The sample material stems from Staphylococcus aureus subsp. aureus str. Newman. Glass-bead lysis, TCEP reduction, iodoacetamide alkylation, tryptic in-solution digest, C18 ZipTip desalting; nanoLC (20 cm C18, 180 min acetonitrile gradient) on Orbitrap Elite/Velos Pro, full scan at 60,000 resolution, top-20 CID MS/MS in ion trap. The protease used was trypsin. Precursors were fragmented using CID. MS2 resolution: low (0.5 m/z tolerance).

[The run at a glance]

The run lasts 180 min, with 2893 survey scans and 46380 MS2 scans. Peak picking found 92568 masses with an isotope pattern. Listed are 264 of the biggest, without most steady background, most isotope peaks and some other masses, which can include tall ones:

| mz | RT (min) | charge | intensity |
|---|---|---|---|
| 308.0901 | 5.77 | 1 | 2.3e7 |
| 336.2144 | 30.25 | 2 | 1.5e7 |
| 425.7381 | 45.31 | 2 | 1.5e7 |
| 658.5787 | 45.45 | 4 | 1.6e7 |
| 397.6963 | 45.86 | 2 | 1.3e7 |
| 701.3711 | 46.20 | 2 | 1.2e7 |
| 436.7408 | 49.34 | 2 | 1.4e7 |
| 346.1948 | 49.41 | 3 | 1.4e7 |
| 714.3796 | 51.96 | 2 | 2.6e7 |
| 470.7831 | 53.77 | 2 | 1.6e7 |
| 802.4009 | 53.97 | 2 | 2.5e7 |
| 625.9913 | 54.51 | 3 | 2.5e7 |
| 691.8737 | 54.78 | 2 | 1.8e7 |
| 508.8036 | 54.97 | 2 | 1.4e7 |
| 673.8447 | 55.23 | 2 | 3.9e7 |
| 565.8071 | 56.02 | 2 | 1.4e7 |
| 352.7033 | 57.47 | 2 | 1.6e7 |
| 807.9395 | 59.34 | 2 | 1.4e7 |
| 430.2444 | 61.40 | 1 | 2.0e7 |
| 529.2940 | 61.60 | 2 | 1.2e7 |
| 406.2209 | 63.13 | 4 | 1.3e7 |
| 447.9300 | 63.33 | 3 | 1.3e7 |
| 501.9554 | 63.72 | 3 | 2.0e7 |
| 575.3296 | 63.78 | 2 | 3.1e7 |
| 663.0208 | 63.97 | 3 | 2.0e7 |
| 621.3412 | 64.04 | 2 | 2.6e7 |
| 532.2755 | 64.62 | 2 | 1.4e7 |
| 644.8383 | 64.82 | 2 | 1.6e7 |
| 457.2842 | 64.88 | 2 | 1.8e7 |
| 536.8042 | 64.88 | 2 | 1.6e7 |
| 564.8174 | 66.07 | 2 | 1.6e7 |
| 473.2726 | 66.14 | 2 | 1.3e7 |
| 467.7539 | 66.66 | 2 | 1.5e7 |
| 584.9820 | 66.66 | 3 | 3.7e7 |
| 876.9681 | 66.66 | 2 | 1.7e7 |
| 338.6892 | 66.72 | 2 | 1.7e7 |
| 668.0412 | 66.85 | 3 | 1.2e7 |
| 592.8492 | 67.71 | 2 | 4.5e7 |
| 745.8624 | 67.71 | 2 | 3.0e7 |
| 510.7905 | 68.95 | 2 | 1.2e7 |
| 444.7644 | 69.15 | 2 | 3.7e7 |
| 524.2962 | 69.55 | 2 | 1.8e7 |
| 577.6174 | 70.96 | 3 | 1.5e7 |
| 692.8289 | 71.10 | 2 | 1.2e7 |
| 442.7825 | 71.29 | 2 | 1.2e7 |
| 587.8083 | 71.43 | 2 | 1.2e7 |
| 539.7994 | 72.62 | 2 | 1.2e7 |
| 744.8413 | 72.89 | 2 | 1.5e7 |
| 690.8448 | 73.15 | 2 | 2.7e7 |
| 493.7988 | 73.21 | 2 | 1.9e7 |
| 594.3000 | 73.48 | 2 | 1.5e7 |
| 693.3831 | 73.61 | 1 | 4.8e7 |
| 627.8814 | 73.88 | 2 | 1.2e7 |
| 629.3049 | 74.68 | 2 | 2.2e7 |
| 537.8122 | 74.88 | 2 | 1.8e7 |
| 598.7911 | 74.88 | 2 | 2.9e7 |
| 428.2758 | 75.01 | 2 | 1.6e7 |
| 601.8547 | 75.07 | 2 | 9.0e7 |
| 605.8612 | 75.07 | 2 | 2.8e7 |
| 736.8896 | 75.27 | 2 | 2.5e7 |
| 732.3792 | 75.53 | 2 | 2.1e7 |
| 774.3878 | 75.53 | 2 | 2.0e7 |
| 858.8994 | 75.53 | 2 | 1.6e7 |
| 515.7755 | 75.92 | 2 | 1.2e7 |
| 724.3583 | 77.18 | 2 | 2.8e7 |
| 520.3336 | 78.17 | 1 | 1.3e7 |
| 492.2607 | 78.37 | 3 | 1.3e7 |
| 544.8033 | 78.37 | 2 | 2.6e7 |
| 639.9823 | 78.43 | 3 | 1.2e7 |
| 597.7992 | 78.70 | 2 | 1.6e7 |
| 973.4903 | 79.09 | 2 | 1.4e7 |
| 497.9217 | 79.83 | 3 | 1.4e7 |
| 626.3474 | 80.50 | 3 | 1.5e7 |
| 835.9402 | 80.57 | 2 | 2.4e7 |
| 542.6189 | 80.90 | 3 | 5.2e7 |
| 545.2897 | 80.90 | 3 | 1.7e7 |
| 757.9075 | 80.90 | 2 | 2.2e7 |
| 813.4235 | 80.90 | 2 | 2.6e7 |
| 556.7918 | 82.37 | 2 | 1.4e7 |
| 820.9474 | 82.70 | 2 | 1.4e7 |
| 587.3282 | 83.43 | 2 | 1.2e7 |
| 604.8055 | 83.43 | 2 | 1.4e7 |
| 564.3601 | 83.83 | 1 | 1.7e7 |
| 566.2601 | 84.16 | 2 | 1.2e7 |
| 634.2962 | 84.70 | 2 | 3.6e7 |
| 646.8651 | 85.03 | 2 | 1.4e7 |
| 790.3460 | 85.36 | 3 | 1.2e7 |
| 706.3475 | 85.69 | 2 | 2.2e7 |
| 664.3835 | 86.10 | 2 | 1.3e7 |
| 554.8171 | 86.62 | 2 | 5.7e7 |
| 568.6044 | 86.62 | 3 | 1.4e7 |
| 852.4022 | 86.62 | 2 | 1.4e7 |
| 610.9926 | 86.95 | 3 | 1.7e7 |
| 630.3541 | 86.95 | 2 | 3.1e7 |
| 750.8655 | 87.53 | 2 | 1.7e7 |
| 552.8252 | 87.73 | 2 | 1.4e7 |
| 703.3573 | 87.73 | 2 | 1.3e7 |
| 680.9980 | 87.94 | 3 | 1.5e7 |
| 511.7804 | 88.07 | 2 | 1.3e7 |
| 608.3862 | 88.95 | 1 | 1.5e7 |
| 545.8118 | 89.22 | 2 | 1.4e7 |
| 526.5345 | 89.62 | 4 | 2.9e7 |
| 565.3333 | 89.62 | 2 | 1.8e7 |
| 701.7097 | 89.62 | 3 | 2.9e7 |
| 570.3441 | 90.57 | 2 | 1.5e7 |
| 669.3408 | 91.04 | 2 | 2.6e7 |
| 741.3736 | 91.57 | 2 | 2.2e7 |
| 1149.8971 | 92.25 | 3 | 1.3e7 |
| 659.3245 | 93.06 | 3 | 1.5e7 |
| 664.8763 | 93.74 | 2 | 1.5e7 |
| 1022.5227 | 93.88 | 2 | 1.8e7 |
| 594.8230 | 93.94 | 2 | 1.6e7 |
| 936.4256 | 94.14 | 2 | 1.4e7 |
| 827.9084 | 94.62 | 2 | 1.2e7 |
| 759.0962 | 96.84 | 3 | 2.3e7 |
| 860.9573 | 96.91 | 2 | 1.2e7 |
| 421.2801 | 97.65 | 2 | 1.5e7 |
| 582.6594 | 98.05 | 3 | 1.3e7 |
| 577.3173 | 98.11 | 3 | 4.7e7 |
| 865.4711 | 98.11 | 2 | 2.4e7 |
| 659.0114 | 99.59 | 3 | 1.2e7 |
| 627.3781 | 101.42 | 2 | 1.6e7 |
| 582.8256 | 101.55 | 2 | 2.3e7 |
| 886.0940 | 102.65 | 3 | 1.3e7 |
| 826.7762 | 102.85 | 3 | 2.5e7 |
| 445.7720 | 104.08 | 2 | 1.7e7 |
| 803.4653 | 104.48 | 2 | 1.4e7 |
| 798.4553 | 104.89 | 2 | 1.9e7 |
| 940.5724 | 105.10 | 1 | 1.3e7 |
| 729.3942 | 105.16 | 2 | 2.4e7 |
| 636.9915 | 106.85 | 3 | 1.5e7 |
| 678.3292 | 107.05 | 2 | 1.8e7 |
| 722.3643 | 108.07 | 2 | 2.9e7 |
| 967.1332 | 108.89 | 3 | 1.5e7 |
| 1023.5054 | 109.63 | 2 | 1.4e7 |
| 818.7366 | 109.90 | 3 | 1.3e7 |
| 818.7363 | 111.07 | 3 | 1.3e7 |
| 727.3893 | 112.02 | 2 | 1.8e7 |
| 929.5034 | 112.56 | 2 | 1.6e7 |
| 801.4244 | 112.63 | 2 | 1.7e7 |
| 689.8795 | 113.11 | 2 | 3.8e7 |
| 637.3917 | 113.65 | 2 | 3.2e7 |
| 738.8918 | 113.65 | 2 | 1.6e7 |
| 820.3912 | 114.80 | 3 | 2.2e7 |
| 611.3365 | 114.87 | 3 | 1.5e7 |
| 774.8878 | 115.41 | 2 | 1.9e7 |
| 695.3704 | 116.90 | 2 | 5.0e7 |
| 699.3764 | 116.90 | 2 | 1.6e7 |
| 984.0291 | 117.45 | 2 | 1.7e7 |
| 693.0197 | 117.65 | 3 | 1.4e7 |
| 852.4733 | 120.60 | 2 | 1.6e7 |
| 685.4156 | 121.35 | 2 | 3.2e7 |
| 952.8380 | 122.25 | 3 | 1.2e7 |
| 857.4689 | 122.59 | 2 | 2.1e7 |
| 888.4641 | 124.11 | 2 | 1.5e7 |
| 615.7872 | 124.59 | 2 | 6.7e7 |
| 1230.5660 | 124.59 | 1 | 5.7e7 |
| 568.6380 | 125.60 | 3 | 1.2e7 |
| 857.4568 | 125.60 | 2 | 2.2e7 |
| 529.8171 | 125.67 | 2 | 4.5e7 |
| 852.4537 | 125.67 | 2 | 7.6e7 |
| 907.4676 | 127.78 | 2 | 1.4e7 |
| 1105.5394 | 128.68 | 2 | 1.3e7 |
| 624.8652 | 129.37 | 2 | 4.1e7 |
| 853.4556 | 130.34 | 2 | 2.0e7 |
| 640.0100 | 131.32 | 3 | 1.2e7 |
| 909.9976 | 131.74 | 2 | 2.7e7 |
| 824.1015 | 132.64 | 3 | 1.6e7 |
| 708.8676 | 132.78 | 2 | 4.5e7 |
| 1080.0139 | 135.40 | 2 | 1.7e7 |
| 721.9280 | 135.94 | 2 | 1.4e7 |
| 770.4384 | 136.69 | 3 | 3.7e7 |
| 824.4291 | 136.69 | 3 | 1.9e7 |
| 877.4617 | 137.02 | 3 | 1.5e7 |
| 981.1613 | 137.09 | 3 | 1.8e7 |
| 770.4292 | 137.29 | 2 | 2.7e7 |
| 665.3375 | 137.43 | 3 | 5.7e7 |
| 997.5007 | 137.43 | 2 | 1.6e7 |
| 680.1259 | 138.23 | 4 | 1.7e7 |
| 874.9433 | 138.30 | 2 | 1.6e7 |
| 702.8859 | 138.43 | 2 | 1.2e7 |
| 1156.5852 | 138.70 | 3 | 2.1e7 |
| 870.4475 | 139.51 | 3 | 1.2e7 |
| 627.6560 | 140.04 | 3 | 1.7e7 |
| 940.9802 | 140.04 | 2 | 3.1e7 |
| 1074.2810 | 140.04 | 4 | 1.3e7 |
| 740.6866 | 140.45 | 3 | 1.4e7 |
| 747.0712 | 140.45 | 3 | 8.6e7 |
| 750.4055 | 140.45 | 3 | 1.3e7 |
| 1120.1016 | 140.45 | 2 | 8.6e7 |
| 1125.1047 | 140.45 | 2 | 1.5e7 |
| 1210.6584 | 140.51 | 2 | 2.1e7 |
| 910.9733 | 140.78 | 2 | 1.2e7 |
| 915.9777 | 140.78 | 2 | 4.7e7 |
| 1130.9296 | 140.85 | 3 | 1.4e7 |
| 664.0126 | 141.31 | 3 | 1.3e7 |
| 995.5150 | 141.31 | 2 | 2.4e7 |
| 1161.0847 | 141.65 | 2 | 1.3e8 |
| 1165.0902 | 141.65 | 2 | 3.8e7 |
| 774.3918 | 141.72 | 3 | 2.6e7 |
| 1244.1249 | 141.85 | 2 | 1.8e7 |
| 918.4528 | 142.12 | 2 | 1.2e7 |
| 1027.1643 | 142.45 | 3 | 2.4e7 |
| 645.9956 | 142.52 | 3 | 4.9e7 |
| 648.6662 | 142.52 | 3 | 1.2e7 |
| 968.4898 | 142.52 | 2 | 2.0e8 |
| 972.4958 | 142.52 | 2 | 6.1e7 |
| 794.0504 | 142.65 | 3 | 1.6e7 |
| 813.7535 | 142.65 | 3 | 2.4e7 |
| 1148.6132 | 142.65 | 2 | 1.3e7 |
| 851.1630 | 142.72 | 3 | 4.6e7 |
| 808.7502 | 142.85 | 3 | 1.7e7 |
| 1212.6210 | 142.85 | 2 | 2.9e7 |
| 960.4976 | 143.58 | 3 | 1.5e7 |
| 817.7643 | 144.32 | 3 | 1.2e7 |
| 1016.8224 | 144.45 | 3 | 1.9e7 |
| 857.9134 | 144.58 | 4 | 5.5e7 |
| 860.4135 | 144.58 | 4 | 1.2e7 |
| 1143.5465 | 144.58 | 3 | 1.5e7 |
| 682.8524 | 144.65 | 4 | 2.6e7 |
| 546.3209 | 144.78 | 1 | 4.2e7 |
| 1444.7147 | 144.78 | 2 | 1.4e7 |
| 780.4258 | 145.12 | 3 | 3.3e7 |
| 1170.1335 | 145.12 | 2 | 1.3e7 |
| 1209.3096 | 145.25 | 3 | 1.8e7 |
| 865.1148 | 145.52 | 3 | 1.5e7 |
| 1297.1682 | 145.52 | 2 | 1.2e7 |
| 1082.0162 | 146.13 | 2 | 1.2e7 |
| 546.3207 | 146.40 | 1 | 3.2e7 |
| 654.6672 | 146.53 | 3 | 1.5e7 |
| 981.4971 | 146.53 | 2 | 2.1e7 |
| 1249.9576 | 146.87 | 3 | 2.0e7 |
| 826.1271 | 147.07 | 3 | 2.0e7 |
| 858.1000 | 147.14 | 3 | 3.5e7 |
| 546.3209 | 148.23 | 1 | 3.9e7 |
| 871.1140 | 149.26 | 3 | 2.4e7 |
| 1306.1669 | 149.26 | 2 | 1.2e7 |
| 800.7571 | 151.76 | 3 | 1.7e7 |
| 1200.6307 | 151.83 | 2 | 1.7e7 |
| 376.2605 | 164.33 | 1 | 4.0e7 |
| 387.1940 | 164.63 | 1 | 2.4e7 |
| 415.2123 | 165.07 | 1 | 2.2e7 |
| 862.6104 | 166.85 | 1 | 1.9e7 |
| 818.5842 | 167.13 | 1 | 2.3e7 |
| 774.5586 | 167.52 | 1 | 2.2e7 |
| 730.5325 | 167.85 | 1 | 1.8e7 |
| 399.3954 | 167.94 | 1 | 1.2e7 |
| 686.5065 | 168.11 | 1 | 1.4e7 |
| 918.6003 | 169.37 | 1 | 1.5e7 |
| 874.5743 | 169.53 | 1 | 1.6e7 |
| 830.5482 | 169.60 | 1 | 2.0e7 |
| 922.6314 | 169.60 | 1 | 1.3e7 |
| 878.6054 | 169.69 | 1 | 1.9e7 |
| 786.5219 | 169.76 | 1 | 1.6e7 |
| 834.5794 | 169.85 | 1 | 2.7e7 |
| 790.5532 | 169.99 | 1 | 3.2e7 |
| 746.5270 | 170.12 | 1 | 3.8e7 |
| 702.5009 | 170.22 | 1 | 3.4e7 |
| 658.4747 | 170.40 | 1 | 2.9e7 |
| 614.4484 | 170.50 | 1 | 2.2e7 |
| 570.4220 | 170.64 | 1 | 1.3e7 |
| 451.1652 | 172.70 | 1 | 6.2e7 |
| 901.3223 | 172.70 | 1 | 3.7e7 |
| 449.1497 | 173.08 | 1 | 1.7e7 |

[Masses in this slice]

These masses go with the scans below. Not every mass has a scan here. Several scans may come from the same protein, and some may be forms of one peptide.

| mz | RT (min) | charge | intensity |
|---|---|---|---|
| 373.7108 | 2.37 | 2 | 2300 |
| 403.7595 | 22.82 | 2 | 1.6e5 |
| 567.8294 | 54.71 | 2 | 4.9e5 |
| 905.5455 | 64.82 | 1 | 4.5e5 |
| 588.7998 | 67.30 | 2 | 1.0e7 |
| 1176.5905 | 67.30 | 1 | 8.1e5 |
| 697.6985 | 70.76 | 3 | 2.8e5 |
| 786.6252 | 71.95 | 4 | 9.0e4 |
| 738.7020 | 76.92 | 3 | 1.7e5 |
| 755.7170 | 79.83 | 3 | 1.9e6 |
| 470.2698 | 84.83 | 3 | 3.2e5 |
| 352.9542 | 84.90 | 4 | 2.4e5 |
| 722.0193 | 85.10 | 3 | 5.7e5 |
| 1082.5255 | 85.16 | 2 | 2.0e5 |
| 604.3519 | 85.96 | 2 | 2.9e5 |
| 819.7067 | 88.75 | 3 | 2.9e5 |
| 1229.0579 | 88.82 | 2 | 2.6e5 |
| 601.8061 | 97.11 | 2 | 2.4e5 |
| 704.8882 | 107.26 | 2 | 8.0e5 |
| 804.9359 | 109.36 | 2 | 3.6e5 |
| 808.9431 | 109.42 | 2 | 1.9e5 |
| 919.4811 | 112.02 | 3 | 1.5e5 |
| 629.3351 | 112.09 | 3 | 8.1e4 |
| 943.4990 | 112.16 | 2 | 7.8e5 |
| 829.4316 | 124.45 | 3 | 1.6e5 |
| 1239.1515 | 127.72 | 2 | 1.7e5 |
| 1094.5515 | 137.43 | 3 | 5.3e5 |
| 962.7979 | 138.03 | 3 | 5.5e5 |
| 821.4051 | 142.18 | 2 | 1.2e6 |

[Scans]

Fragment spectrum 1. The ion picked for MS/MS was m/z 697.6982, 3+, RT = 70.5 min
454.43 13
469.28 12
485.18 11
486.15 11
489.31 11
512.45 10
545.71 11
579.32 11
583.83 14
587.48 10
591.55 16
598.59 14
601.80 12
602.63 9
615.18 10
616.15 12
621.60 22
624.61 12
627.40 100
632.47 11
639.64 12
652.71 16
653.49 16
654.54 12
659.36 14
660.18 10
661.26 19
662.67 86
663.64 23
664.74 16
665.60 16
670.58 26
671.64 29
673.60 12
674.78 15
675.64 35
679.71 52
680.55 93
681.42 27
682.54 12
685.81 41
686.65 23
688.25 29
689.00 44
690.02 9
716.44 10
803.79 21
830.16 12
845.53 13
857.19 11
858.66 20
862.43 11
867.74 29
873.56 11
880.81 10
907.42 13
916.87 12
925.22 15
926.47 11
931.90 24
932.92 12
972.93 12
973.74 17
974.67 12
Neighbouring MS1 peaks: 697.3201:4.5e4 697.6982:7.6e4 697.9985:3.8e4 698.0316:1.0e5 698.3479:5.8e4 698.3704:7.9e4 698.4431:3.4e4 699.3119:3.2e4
Fragment ions:
489.31 → y4
716.44 → y6
845.53 → y7
485.18 → b4
Leading candidate: NNKQFDKEIEQ(deam)NIQTLK
Match probability: 0.75
Other possibilities: NNKQFDKEIEQN(deam)IQTLK, probability 0.10
The doubt is over which residue is modified.
Protein: Aspartate transaminase (NWMN_1871, A0A0H3K9C1)

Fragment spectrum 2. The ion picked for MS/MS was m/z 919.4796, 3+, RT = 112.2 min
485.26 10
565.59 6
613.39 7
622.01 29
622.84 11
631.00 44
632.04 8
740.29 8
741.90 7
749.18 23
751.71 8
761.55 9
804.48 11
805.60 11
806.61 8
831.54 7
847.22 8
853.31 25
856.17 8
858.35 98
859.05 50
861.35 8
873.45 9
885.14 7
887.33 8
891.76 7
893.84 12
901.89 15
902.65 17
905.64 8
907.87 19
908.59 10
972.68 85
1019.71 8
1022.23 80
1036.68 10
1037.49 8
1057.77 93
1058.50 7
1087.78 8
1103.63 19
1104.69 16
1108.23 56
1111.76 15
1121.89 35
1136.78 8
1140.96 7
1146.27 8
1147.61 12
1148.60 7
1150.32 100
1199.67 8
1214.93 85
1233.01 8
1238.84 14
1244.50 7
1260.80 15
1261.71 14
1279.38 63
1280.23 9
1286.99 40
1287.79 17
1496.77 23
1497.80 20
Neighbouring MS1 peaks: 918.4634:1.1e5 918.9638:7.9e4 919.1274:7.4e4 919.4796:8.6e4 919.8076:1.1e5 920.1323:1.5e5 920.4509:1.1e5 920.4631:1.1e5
Fragment ions:
1036.68 → y9
1199.67 → y10
1286.99 → y11
1496.77 → y13
749.18 → y13(2+)
1108.23 → y19(2+)
1136.78 → y20(2+)
485.26 → b4
804.48 → b7
905.64 → b8
1019.71 → b9
1147.61 → b10
1260.80 → b11
631.00 → b11(2+)
861.35 → b15(2+)
1037.49 → y9 iso1
1148.60 → b10 iso1
1261.71 → b11 iso1
1287.79 → y11 iso1
1497.80 → y13 iso1
Leading candidate: NRVDGYVTNKLPLSYN(deam)GTIIDQFK
Match probability: 0.50
Protein: Aminopeptidase PepS (pepS, A0A0H3K9D2), if the peptide is right

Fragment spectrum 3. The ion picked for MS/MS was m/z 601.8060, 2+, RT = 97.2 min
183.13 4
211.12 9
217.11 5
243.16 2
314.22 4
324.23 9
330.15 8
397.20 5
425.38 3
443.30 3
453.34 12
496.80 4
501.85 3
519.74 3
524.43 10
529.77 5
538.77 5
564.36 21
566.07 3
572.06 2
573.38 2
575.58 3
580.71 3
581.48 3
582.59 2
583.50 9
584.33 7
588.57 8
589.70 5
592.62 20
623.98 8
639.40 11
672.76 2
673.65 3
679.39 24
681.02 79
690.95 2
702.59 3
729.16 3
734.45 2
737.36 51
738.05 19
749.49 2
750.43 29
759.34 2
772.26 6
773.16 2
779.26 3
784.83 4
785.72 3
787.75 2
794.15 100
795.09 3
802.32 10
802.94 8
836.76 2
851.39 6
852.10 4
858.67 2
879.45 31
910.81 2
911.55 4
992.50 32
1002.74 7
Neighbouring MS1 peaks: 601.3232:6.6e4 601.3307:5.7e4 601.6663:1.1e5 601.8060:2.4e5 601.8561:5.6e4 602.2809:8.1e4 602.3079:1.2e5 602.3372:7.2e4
Fragment ions:
564.36 → y4
679.39 → y5
750.43 → y6
879.45 → y7
992.50 → y8
496.80 → y8(2+)
211.12 → b2
324.23 → b3
453.34 → b4
524.43 → b5
639.40 → b6
183.13 → a2
425.38 → a4
592.62 → prec-H2O(2+)
Leading candidate: (+26)-ALLEADPEYR
Match probability: 0.85
Protein: Small ribosomal subunit protein uS9 (rpsI, A6QJ59)

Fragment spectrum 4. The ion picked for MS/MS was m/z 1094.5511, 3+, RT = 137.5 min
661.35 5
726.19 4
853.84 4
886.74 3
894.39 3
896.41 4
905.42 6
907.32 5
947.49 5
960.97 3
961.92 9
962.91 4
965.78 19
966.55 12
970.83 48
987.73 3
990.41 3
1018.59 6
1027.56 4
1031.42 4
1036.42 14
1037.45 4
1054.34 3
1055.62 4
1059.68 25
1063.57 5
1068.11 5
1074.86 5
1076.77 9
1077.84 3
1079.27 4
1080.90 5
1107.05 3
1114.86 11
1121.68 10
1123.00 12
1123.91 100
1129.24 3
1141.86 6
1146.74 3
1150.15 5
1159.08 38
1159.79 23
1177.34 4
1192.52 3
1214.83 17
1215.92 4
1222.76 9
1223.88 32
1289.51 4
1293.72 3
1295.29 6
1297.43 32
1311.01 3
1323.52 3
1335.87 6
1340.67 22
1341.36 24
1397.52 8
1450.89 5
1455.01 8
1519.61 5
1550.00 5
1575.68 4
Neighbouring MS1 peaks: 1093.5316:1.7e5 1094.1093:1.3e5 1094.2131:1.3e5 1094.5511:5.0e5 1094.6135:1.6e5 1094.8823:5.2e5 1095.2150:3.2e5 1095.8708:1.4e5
Fragment ions:
1121.68 → y9
1222.76 → y10
1335.87 → y11
1450.89 → y12
1550.00 → y13
1123.91 → y20(2+)
1159.08 → y21(2+)
1223.88 → y22(2+)
1297.43 → y23(2+)
1340.67 → y24(2+)
1397.52 → y25(2+)
1455.01 → y26(2+)
1036.42 → b9
1114.86 → y20-H2O(2+)
1214.83 → y22-H2O(2+)
947.49 → b8-H2O
1018.59 → b9-H2O
1037.45 → b9 iso1
Leading candidate: MLEDLSFEAPSMPNAVVDITPQYVDDK(+8)LK(+8)
Match probability: 0.99
Protein: ATP-dependent protease ATPase subunit HslU (hslU, A6QGF4)

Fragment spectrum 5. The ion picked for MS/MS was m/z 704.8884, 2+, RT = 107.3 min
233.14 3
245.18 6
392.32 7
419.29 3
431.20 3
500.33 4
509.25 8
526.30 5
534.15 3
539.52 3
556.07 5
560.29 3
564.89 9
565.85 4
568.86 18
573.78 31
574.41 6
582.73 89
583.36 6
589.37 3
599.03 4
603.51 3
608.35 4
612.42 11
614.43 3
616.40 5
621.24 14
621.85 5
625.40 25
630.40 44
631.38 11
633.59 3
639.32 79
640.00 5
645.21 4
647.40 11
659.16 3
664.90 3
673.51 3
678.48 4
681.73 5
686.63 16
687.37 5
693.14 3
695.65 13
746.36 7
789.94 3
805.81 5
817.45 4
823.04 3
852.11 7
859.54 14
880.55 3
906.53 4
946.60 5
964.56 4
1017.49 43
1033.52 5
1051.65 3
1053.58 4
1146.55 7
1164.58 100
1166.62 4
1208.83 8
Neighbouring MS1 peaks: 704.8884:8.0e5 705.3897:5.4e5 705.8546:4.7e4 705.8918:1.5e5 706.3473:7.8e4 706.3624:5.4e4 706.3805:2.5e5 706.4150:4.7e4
Fragment ions:
245.18 → y2
392.32 → y3
906.53 → y8
1208.83 → y11
631.38 → b6
746.36 → b7
859.54 → b8
946.60 → b9
1017.49 → b10
509.25 → b10(2+)
1164.58 → b11
582.73 → b11(2+)
639.32 → b12(2+)
614.43 → b6-NH3
1146.55 → b11-H2O
573.78 → b11-H2O(2+)
630.40 → b12-H2O(2+)
695.65 → prec-H2O(2+)
Leading candidate: SISTNKDLSAFIL
Match probability: 0.99
Protein: ATP-dependent protease ATPase subunit HslU (hslU, A6QGF4)

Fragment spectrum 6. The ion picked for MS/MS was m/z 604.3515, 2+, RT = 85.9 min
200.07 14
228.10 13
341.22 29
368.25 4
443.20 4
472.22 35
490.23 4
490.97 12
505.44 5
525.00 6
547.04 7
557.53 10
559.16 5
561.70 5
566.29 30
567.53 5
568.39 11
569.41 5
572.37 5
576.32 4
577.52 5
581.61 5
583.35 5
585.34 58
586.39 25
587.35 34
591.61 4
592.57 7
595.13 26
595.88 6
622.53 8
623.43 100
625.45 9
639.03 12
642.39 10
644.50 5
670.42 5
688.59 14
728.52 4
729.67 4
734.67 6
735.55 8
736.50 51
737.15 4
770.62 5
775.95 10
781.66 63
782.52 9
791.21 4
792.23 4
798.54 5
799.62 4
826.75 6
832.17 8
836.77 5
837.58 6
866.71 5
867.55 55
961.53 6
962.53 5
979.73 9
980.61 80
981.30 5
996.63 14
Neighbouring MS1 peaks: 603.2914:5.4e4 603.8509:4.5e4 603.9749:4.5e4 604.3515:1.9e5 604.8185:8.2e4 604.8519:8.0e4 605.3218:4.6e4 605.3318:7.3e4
Fragment ions:
368.25 → y4
566.29 → y6
623.43 → y7
736.50 → y8
867.55 → y9
980.61 → y10
490.97 → y10(2+)
228.10 → b2
341.22 → b3
472.22 → b4
585.34 → b5
642.39 → b6
996.63 → b10
568.39 → b5-NH3
625.45 → b6-NH3
200.07 → a2
595.13 → prec-H2O(2+)
569.41 → b5-NH3 iso1
586.39 → b5 iso1
Leading candidate: NILMIGPTGVGK(+8)
Match probability: 0.99
Protein: ATP-dependent protease ATPase subunit HslU (hslU, A6QGF4)

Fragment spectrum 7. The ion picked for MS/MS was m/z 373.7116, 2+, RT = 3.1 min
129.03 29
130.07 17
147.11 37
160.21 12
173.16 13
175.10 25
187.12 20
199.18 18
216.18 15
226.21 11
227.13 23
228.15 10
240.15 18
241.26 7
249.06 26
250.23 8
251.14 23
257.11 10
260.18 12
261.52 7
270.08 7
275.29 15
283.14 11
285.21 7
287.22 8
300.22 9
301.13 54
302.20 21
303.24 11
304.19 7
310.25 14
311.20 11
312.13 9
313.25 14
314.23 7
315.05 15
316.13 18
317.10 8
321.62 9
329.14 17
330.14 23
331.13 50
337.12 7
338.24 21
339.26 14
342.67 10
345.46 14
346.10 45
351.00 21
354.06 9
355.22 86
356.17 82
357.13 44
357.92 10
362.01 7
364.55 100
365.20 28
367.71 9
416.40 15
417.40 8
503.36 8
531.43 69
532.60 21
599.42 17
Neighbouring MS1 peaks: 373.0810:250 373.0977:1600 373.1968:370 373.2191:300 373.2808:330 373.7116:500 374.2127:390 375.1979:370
Fragment ions: none
Leading candidate: no peptide assigned

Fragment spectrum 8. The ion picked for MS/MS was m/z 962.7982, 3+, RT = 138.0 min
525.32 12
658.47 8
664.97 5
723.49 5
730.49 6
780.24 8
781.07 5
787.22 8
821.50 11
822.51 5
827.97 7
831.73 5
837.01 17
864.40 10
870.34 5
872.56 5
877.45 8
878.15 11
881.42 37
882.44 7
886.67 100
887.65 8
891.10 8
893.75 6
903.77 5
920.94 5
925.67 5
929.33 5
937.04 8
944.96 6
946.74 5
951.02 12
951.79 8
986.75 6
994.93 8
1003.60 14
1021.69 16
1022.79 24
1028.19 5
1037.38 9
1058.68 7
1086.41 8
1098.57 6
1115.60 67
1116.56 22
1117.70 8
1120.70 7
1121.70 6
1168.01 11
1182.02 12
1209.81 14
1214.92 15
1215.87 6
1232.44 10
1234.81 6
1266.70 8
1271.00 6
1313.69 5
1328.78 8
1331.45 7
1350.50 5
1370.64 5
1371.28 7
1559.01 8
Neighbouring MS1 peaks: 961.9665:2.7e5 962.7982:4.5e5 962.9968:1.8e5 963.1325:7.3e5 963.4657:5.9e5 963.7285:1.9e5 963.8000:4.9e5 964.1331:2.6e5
Fragment ions:
525.32 → y4
881.42 → y7
1115.60 → y9
1214.92 → y10
1328.78 → y11
664.97 → y11(2+)
831.73 → y14(2+)
1021.69 → b9
730.49 → b13(2+)
1559.01 → b14
780.24 → b14(2+)
837.01 → b15(2+)
886.67 → b16(2+)
1182.02 → b21(2+)
1232.44 → b22(2+)
1313.69 → b23(2+)
864.40 → y7-NH3
1098.57 → y9-NH3
877.45 → b16-H2O(2+)
951.02 → b17-H2O(2+)
1003.60 → b18(2+) or b9-H2O
882.44 → y7 iso1
1215.87 → y10 iso1
Leading candidate: LIEDAINHDGFSFVNVFSPC(cam)VTYNK
Match probability: 0.99
Protein: Pyruvate ferredoxin oxidoreductase, beta subunit (porB, A0A0H3KCH0)

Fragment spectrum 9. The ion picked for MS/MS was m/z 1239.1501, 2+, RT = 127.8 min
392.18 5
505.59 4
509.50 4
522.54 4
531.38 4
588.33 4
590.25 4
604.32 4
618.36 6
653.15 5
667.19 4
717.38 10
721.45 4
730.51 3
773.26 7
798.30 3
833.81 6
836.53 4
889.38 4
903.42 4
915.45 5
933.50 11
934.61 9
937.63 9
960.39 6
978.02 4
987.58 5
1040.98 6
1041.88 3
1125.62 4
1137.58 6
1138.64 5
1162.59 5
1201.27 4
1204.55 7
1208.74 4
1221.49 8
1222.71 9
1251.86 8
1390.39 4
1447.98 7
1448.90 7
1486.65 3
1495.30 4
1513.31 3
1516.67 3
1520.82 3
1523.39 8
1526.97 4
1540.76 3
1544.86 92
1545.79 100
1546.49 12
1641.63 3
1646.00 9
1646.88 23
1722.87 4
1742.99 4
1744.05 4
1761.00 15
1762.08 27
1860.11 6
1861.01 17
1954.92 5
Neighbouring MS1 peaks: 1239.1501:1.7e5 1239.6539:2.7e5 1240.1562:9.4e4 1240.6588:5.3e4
Fragment ions:
522.54 → y4
721.45 → y6
836.53 → y7
937.63 → y8
1137.58 → y10
1251.86 → y11
1447.98 → y13
1544.86 → y14
773.26 → y14(2+)
1646.00 → y15
1761.00 → y16
1860.11 → y17
618.36 → b5
717.38 → b6
933.50 → b8
1540.76 → b14
1526.97 → y14-H2O
1742.99 → y16-H2O
915.45 → b8-H2O
1208.74 → b11-H2O
934.61 → b8 iso1
1138.64 → y10 iso1
1448.90 → y13 iso1
1545.79 → y14 iso1
Leading candidate: YDIIIVDTPPVNTVTDAQLYAR
Match probability: 0.99
Protein: non-specific protein-tyrosine kinase (capB, A0A0H3K5M2)

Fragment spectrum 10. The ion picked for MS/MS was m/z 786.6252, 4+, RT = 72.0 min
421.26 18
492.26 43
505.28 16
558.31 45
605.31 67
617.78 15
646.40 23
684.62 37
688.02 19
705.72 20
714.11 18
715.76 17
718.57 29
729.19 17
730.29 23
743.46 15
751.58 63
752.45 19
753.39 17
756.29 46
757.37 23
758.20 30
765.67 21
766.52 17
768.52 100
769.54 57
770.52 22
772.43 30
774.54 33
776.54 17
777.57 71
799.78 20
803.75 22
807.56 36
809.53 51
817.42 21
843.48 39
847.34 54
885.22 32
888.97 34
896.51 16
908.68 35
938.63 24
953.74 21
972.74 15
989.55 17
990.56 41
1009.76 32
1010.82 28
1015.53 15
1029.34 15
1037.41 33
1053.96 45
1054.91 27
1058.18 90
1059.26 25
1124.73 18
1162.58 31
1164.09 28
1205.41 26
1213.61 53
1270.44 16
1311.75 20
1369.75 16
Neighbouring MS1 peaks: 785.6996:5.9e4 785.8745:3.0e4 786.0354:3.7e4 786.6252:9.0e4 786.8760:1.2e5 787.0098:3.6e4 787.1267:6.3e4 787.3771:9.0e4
Fragment ions:
421.26 → y3
492.26 → y4
605.31 → y5
718.57 → y6
817.42 → y7
1029.34 → y9
807.56 → y14(2+)
888.97 → y15(2+)
953.74 → y16(2+)
1053.96 → y18(2+)
1037.41 → b10
684.62 → b13(2+)
1058.18 → b19(2+)
1164.09 → b21(2+)
776.54 → b21(3+)
1213.61 → b22(2+)
809.53 → b22(3+)
1270.44 → b23(2+)
847.34 → b23(3+)
908.68 → b25(3+)
990.56 → b27(3+)
Leading candidate: VSNSNHGQNVSNEYVNKENPDVILAMDR
Match probability: 0.99
Protein: Ferrichrome ABC transporter lipoprotein (NWMN_0705, A0A0H3KF36)

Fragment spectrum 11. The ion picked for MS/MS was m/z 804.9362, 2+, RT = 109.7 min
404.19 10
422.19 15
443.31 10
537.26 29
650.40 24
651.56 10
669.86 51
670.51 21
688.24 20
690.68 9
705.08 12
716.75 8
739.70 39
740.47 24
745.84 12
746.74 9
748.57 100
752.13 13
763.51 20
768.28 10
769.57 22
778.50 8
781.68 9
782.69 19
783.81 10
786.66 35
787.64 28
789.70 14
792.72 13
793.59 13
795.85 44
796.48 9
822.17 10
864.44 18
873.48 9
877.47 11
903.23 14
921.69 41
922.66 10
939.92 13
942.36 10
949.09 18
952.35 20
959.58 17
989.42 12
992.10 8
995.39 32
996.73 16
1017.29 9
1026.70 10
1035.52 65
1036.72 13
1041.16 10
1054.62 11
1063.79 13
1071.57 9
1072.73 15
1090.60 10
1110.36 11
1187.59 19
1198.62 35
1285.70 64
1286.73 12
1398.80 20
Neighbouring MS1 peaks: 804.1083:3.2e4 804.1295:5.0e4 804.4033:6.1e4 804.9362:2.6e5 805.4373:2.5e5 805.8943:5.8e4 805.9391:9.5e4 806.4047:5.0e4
Fragment ions:
422.19 → y3
537.26 → y4
650.40 → y5
763.51 → y6
864.44 → y7
921.69 → y8
1035.52 → y9
1198.62 → y10
1285.70 → y11
1398.80 → y12
748.57 → y13(2+)
959.58 → b9
1072.73 → b10
1187.59 → b11
404.19 → y3-H2O
1054.62 → b10-H2O
795.85 → prec-H2O(2+)
651.56 → y5 iso1
922.66 → y8 iso1
1036.72 → y9 iso1
1286.73 → y11 iso1
Leading candidate: LPLSYNGTIIDQFK
Match probability: 0.99
Protein: Aminopeptidase PepS (pepS, A0A0H3K9D2)

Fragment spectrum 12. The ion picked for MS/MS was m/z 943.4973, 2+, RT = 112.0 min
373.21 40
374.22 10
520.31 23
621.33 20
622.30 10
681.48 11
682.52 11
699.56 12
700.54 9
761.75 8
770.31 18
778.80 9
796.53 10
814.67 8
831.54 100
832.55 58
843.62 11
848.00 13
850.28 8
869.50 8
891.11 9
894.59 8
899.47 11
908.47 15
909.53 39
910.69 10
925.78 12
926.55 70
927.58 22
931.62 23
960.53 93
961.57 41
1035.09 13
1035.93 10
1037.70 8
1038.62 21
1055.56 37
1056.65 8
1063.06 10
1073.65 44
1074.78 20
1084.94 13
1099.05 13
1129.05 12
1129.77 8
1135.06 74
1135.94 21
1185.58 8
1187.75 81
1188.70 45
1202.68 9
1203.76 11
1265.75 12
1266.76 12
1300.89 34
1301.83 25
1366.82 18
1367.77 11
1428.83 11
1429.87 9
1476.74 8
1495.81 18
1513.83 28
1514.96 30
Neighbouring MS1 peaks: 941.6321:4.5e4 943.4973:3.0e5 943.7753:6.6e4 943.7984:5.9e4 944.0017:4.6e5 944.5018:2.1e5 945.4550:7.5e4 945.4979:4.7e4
Fragment ions:
373.21 → y3
520.31 → y4
621.33 → y5
831.54 → y7
960.53 → y8
1073.65 → y9
1187.75 → y10
1300.89 → y11
1428.83 → y12
843.62 → y14(2+)
699.56 → b6
926.55 → b8
1055.56 → b9
1265.75 → b11
1366.82 → b12
1513.83 → b13
814.67 → y7-NH3
681.48 → b6-H2O
796.53 → b7-NH3
908.47 → b8-H2O
909.53 → b8-NH3
1037.70 → b9-H2O
1038.62 → b9-NH3
1495.81 → b13-H2O
374.22 → y3 iso1
622.30 → y5 iso1
832.55 → y7 iso1
910.69 → b8-NH3 iso1
927.58 → b8 iso1
961.57 → y8 iso1
1074.78 → y9 iso1
1188.70 → y10 iso1
1266.76 → b11 iso1
1301.83 → y11 iso1
1367.77 → b12 iso1
1429.87 → y12 iso1
1514.96 → b13 iso1
Leading candidate: SLEQQLNIEPITFPEK
Match probability: 0.99
Protein: YhaN AAA domain-containing protein (NWMN_1735, A0A0H3K8Z9)

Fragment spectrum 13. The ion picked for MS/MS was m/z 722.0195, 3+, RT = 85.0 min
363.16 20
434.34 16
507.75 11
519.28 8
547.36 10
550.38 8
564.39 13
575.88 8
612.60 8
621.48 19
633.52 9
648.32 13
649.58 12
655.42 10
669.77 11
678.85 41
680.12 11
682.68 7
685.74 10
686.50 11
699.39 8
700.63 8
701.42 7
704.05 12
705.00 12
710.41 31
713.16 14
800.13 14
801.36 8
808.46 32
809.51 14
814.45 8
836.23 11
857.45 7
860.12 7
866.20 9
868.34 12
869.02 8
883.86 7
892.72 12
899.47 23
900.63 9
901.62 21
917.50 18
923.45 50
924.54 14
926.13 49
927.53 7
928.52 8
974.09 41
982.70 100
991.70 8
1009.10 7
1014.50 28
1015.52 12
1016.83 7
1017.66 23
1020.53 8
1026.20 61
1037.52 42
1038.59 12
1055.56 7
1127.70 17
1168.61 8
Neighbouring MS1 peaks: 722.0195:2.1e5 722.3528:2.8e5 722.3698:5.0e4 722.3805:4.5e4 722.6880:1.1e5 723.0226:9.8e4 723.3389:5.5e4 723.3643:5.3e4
Fragment ions:
363.16 → y3
434.34 → y4
547.36 → y5
648.32 → y6
808.46 → y7
923.45 → y8
1037.52 → y9
519.28 → y9(2+)
575.88 → y10(2+)
633.52 → y11(2+)
682.68 → y12(2+)
868.34 → y16(2+)
926.13 → y17(2+)
982.70 → y18(2+)
1026.20 → y19(2+)
686.50 → b6
899.47 → b9
1014.50 → b10
507.75 → b10(2+)
1127.70 → b11
564.39 → b11(2+)
621.48 → b12(2+)
678.85 → b13(2+)
866.20 → b16(2+)
901.62 → b17(2+)
1020.53 → y9-NH3
900.63 → b9 iso1
924.54 → y8 iso1
1015.52 → b10 iso1
1038.59 → y9 iso1
Leading candidate: ISIDKEGGVDLNDC(cam)TLASEK
Match probability: 0.99
Protein: Ribosome maturation factor RimP (rimP, A6QGG5)

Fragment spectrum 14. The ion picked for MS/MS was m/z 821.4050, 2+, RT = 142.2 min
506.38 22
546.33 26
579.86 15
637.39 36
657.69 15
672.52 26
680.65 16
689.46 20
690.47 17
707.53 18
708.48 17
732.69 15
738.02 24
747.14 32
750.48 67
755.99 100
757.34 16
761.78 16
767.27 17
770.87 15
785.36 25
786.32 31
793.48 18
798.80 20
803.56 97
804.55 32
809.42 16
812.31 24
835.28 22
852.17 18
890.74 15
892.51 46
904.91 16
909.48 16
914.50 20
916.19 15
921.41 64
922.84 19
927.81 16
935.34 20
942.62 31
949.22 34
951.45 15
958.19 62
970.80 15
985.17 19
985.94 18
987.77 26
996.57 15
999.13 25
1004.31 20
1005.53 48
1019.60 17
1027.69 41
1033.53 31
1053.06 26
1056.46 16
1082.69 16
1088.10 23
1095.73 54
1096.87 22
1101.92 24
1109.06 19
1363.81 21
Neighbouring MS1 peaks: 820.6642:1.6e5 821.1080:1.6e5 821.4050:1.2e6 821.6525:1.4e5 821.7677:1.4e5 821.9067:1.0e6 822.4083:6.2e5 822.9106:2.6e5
Fragment ions:
637.39 → y5
750.48 → y6
1082.69 → y9
707.53 → b6
892.51 → b8
1005.53 → b9
1363.81 → b12
689.46 → b6-H2O
812.31 → prec-H2O(2+)
Leading candidate: ITEDTFNALTEQFI
Match probability: 0.90
Protein: Pyruvate ferredoxin oxidoreductase, beta subunit (porB, A0A0H3KCH0)

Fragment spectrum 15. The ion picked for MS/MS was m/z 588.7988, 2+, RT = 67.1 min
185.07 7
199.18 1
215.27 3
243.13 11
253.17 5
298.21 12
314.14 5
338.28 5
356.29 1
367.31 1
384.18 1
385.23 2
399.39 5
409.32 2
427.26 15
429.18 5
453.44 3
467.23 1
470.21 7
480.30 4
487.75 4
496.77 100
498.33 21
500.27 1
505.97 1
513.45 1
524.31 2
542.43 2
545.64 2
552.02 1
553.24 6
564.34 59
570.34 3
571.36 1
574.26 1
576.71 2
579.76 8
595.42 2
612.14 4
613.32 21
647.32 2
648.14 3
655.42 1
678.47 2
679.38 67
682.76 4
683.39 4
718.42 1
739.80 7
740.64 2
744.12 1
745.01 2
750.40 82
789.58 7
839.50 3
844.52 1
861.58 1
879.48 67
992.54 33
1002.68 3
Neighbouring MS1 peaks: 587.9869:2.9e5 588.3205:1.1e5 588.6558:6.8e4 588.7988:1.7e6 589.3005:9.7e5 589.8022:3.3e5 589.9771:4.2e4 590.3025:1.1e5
Against scan 3, the neutral mass is about 26.01 Da lighter. Shared peaks include scan 3's y4, y5, y6, y7, y8 and y8(2+). Moved by the same mass: scan 3's b2 to 185.07, b3 to 298.21, b4 to 427.26, b5 to 498.33, b6 to 613.32.
Fragment ions:
338.28 → y2
564.34 → y4
679.38 → y5
750.40 → y6
879.48 → y7
992.54 → y8
496.77 → y8(2+)
553.24 → y9(2+)
185.07 → b2
298.21 → b3
427.26 → b4
498.33 → b5
613.32 → b6
839.50 → b8
1002.68 → b9
487.75 → y8-H2O(2+)
480.30 → b5-H2O
595.42 → b6-H2O
399.39 → a4
579.76 → prec-H2O(2+)
Leading candidate: ALLEADPEYR
Match probability: 0.99
Protein: Small ribosomal subunit protein uS9 (rpsI, A6QJ59)

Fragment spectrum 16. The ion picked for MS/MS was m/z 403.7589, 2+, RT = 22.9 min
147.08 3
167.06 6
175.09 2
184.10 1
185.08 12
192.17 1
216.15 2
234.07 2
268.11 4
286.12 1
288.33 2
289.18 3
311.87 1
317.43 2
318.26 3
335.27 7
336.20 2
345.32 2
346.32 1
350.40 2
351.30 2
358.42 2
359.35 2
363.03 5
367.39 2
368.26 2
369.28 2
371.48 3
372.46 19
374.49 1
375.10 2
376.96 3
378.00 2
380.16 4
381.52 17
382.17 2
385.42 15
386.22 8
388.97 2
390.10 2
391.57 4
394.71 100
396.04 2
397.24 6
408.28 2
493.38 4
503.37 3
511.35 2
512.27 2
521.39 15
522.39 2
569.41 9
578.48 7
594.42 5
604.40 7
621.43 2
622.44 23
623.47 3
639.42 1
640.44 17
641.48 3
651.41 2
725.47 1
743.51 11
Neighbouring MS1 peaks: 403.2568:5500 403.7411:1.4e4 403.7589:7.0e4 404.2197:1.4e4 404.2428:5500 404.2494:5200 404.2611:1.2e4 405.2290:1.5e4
Fragment ions:
185.08 → y1
569.41 → y5
640.44 → y6
521.39 → b5
622.44 → b6
167.06 → y1-H2O
268.11 → y2-H2O
382.17 → y3-NH3
503.37 → b5-H2O
604.40 → b6-H2O
493.38 → a5
594.42 → a6
394.71 → prec-H2O(2+)
522.39 → b5 iso1
641.48 → y6 iso1
Leading candidate: R(+10)AGLLTR(+10)
Match probability: 0.99
Protein: Small ribosomal subunit protein uS9 (rpsI, A6QJ59)

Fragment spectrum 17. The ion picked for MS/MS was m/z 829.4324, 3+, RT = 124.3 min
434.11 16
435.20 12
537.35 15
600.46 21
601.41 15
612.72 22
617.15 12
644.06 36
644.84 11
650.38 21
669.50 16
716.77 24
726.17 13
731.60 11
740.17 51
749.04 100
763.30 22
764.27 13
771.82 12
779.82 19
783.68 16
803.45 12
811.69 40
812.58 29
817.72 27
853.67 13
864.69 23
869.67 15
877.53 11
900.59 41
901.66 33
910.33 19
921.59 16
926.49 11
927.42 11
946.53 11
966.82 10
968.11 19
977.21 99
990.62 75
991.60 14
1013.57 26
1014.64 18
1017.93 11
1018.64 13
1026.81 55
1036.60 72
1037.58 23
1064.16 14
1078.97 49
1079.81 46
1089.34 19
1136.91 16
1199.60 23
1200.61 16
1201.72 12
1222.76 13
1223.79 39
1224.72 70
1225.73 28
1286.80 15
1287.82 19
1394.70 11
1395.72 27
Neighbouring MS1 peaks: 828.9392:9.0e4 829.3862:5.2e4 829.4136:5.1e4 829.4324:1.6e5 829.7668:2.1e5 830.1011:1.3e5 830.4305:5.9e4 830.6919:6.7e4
Relative to scan 11, the neutral mass is about 877.42 Da heavier. The peaks in common include that scan's y4, y5, y6, y7, y8 and y13(2+).
Fragment ions:
537.35 → y4
650.38 → y5
763.30 → y6
864.69 → y7
921.59 → y8
1036.60 → y9
1199.60 → y10
1286.80 → y11
644.06 → y11(2+)
749.04 → y13(2+)
869.67 → y15(2+)
926.49 → y16(2+)
977.21 → y17(2+)
1026.81 → y18(2+)
1136.91 → y20(2+)
877.53 → b8
990.62 → b9
1287.82 → b12
726.17 → b13(2+)
783.68 → b14(2+)
811.69 → b15(2+)
853.67 → b16-H2O(2+)
764.27 → y6 iso1
991.60 → b9 iso1
1037.58 → y9 iso1
Leading candidate: VDGYVTNKLPLSYN(deam)GTIIDQFK
Match probability: 0.98
Protein: Aminopeptidase PepS (pepS, A0A0H3K9D2)

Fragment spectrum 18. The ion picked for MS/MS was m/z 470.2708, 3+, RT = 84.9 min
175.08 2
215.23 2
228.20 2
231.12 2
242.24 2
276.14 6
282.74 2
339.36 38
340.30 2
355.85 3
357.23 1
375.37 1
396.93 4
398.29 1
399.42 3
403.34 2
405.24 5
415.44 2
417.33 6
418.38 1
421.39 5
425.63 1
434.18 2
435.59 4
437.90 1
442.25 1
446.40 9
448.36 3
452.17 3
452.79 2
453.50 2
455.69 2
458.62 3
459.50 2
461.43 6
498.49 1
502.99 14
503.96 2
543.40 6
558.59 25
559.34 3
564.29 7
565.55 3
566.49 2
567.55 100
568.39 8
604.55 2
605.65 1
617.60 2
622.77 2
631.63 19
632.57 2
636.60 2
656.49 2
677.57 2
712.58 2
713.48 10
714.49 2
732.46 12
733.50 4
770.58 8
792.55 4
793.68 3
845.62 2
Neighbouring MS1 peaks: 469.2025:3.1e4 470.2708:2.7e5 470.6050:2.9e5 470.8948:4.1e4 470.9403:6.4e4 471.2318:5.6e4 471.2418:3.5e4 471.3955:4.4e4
Fragment ions:
175.08 → y1
417.33 → y3
564.29 → y4
677.57 → y5
339.36 → y5(2+)
792.55 → y6
396.93 → y6(2+)
446.40 → y7(2+)
502.99 → y8(2+)
567.55 → y9(2+)
631.63 → y10(2+)
276.14 → b2
405.24 → b3
732.46 → b6
845.62 → b7
558.59 → y9-H2O(2+)
418.38 → y3 iso1
733.50 → b6 iso1
Leading candidate: FKELVDLFNKR
Match probability: 0.99
Protein: non-specific protein-tyrosine kinase (capB, A0A0H3K5M2)

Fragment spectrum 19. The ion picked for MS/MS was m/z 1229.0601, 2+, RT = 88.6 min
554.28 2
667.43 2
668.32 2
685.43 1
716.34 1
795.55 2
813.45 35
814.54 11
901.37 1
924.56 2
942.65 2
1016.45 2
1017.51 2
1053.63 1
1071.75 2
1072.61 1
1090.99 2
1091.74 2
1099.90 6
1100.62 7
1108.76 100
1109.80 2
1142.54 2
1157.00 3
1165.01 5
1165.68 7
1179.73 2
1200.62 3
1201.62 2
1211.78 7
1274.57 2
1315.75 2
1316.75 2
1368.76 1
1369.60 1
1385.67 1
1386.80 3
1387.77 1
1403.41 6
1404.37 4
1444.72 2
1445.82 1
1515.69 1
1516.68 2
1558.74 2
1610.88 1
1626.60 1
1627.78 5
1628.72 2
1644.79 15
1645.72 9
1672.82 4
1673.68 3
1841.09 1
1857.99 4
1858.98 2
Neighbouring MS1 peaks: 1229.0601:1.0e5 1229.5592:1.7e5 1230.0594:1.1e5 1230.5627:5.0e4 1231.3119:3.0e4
Fragment ions:
813.45 → y7
942.65 → y8
1071.75 → y9
1315.75 → y11
1672.82 → y14
1857.99 → y16
1108.76 → y19(2+)
1165.01 → y20(2+)
1386.80 → b13
1644.79 → b15
924.56 → y8-H2O
1627.78 → b15-NH3
814.54 → y7 iso1
1072.61 → y9 iso1
1316.75 → y11 iso1
1387.77 → b13 iso1
1628.72 → b15-NH3 iso1
1645.72 → b15 iso1
1673.68 → y14 iso1
1858.98 → y16 iso1
Leading candidate: GAIPNFGQNNEDEEEPPTEEIK
Match probability: 0.99
Protein: ATP-dependent protease ATPase subunit HslU (hslU, A6QGF4)

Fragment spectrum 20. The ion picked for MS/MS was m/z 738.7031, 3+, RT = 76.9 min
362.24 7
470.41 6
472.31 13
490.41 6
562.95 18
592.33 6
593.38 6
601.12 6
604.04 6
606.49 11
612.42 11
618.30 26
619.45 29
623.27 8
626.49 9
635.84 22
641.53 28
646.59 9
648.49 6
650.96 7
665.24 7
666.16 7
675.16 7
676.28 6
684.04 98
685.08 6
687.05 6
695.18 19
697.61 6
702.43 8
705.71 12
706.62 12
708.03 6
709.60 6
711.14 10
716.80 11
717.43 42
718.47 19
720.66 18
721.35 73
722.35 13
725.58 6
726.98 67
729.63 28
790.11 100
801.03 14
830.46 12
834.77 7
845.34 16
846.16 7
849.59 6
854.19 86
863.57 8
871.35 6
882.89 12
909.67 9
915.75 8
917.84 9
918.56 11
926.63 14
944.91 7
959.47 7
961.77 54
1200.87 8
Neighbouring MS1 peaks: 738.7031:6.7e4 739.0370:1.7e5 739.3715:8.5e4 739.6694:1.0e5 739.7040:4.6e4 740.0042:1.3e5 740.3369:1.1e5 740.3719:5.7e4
Fragment ions:
562.95 → y9(2+)
619.45 → y10(2+)
684.04 → y11(2+)
790.11 → y13(2+)
854.19 → y14(2+)
917.84 → y15(2+)
612.42 → y15(3+)
961.77 → y16(2+)
641.53 → y16(3+)
909.67 → b15(2+)
362.24 → b3-H2O
618.30 → b5-H2O
717.43 → b6-H2O
830.46 → b7-H2O
959.47 → b8-H2O
718.47 → b6-H2O iso1
Leading candidate: EYSQQVIELNEKENLYSK
Match probability: 0.90
Protein: YhaN AAA domain-containing protein (NWMN_1735, A0A0H3K8Z9)

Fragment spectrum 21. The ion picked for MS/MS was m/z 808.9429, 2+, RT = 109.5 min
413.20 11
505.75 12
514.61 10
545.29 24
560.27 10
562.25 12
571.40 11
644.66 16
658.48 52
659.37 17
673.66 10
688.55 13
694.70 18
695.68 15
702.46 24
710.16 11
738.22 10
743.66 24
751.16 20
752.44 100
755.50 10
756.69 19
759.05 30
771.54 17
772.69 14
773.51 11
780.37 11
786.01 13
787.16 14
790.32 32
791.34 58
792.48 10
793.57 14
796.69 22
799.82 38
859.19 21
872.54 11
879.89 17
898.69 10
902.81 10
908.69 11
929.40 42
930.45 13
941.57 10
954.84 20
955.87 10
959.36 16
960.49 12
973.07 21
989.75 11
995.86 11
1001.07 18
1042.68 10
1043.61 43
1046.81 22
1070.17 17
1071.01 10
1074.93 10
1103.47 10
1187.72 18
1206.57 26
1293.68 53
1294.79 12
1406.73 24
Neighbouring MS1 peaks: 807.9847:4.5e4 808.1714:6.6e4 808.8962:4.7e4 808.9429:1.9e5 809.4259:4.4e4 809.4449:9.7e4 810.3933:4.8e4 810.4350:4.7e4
Against scan 11, this peptide measures about 8.01 Da heavier. Shared peaks include that scan's b9 and b11. Shifted by that mass: scan 11's y4 to 545.29, y5 to 658.48, y6 to 771.54, y7 to 872.54, y8 to 929.40.
Fragment ions:
545.29 → y4
658.48 → y5
771.54 → y6
872.54 → y7
929.40 → y8
1043.61 → y9
1206.57 → y10
1293.68 → y11
1406.73 → y12
752.44 → y13(2+)
688.55 → b6
959.36 → b9
1187.72 → b11
413.20 → y3-NH3
941.57 → b9-H2O
799.82 → prec-H2O(2+)
659.37 → y5 iso1
930.45 → y8 iso1
960.49 → b9 iso1
1294.79 → y11 iso1
Leading candidate: LPLSYNGTIIDQFK(+8)
Match probability: 0.99
Protein: Aminopeptidase PepS (pepS, A0A0H3K9D2)

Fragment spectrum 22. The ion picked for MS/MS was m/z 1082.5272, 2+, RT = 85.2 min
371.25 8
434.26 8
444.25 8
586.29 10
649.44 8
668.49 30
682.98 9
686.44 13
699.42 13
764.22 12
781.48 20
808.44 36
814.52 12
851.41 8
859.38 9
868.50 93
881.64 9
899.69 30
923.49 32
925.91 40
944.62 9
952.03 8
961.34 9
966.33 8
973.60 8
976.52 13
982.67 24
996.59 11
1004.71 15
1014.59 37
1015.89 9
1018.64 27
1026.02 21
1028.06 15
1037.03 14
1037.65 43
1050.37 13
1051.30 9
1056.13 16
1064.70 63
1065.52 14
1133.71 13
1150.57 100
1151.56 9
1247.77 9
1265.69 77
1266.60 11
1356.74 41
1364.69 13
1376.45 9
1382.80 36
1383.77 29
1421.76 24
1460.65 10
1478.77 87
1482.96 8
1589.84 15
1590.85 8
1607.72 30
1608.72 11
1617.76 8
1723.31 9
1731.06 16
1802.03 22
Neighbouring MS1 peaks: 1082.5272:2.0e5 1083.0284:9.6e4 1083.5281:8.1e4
The same neutral mass as scan 13, at another charge and at about the same time. Recurring here: that scan's y7, y8, y9, y12(2+), y16(2+), y17(2+), y18(2+) and y19(2+).
Fragment ions:
434.26 → y4
808.44 → y7
923.49 → y8
1037.65 → y9
1150.57 → y10
1265.69 → y11
1364.69 → y12
682.98 → y12(2+)
1421.76 → y13
1478.77 → y14
1607.72 → y15
868.50 → y16(2+)
925.91 → y17(2+)
982.67 → y18(2+)
1026.02 → y19(2+)
686.44 → b6
899.69 → b9
1014.59 → b10
1356.74 → b13
1617.76 → b15
1731.06 → b16
1802.03 → b17
973.60 → y18-H2O(2+)
668.49 → b6-H2O
881.64 → b9-H2O
996.59 → b10-H2O
1589.84 → y15-H2O or a15
1151.56 → y10 iso1
1266.60 → y11 iso1
1608.72 → y15 iso1
Leading candidate: ISIDKEGGVDLNDC(cam)TLASEK
Match probability: 0.99
Protein: Ribosome maturation factor RimP (rimP, A6QGG5)

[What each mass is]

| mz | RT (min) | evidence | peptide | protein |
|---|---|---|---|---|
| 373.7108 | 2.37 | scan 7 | unlabelled | - |
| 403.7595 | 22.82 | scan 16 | R(+10)AGLLTR(+10) | rpsI |
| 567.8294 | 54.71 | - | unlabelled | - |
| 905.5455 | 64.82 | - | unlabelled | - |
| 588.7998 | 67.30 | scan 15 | ALLEADPEYR | rpsI |
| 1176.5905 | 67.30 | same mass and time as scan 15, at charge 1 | ALLEADPEYR | rpsI |
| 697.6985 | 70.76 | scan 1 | NNKQFDKEIEQ(deam)NIQTLK (site uncertain) | Aspartate transaminase (A0A0H3K9C1) |
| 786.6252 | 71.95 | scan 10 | VSNSNHGQNVSNEYVNKENPDVILAMDR | Ferrichrome ABC transporter lipoprotein (A0A0H3KF36) |
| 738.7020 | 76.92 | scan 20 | EYSQQVIELNEKENLYSK | YhaN AAA domain-containing protein (A0A0H3K8Z9) |
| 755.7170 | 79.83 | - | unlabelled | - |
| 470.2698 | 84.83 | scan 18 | FKELVDLFNKR | capB |
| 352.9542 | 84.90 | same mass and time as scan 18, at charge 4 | FKELVDLFNKR | capB |
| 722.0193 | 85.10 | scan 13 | ISIDKEGGVDLNDC(cam)TLASEK | rimP |
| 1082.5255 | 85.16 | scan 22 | ISIDKEGGVDLNDC(cam)TLASEK | rimP |
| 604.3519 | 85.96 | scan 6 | NILMIGPTGVGK(+8) | hslU |
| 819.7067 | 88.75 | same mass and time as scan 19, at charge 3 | GAIPNFGQNNEDEEEPPTEEIK | hslU |
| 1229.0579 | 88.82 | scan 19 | GAIPNFGQNNEDEEEPPTEEIK | hslU |
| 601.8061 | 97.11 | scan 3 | (+26)-ALLEADPEYR | rpsI |
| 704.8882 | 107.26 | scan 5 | SISTNKDLSAFIL | hslU |
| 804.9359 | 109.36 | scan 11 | LPLSYNGTIIDQFK | pepS |
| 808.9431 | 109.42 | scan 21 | LPLSYNGTIIDQFK(+8) | pepS |
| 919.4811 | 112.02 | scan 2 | NRVDGYVTNKLPLSYN(deam)GTIIDQFK (only a guess) | pepS, if the peptide is right |
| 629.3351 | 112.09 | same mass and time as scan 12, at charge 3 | SLEQQLNIEPITFPEK | YhaN AAA domain-containing protein (A0A0H3K8Z9) |
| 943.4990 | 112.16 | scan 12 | SLEQQLNIEPITFPEK | YhaN AAA domain-containing protein (A0A0H3K8Z9) |
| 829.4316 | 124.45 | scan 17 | VDGYVTNKLPLSYN(deam)GTIIDQFK | pepS |
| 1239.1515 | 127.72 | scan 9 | YDIIIVDTPPVNTVTDAQLYAR | capB |
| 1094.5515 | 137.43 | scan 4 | MLEDLSFEAPSMPNAVVDITPQYVDDK(+8)LK(+8) | hslU |
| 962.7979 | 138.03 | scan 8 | LIEDAINHDGFSFVNVFSPC(cam)VTYNK | porB |
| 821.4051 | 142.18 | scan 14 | ITEDTFNALTEQFI | porB |

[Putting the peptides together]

- Scans 3, 15 and 16: 2 peptides of Small ribosomal subunit protein uS9 (rpsI, A6QJ59). These scans cover residues 86-95 and 100-106 of its 130 residues.
- Scans 4, 5, 6 and 19: 4 peptides of ATP-dependent protease ATPase subunit HslU (hslU, A6QGF4). These scans cover residues 56-67, 160-181 and 426-467 of its 467 residues.
- Scans 8 and 14: 2 peptides of Pyruvate ferredoxin oxidoreductase, beta subunit (porB, A0A0H3KCH0). These scans cover residues 180-204 and 275-288 of its 288 residues.
- Scans 9 and 18: 2 peptides of non-specific protein-tyrosine kinase (capB, A0A0H3K5M2). These scans cover residues 143-175 of its 231 residues.
- Scans 11, 17 and 21: 2 peptides of Aminopeptidase PepS (pepS, A0A0H3K9D2). These scans cover residues 266-287 of its 418 residues. Scan 2 may belong here too.
- Scans 12 and 20: 2 peptides of YhaN AAA domain-containing protein (NWMN_1735, A0A0H3K8Z9). These scans cover residues 254-269 and 426-443 of its 978 residues.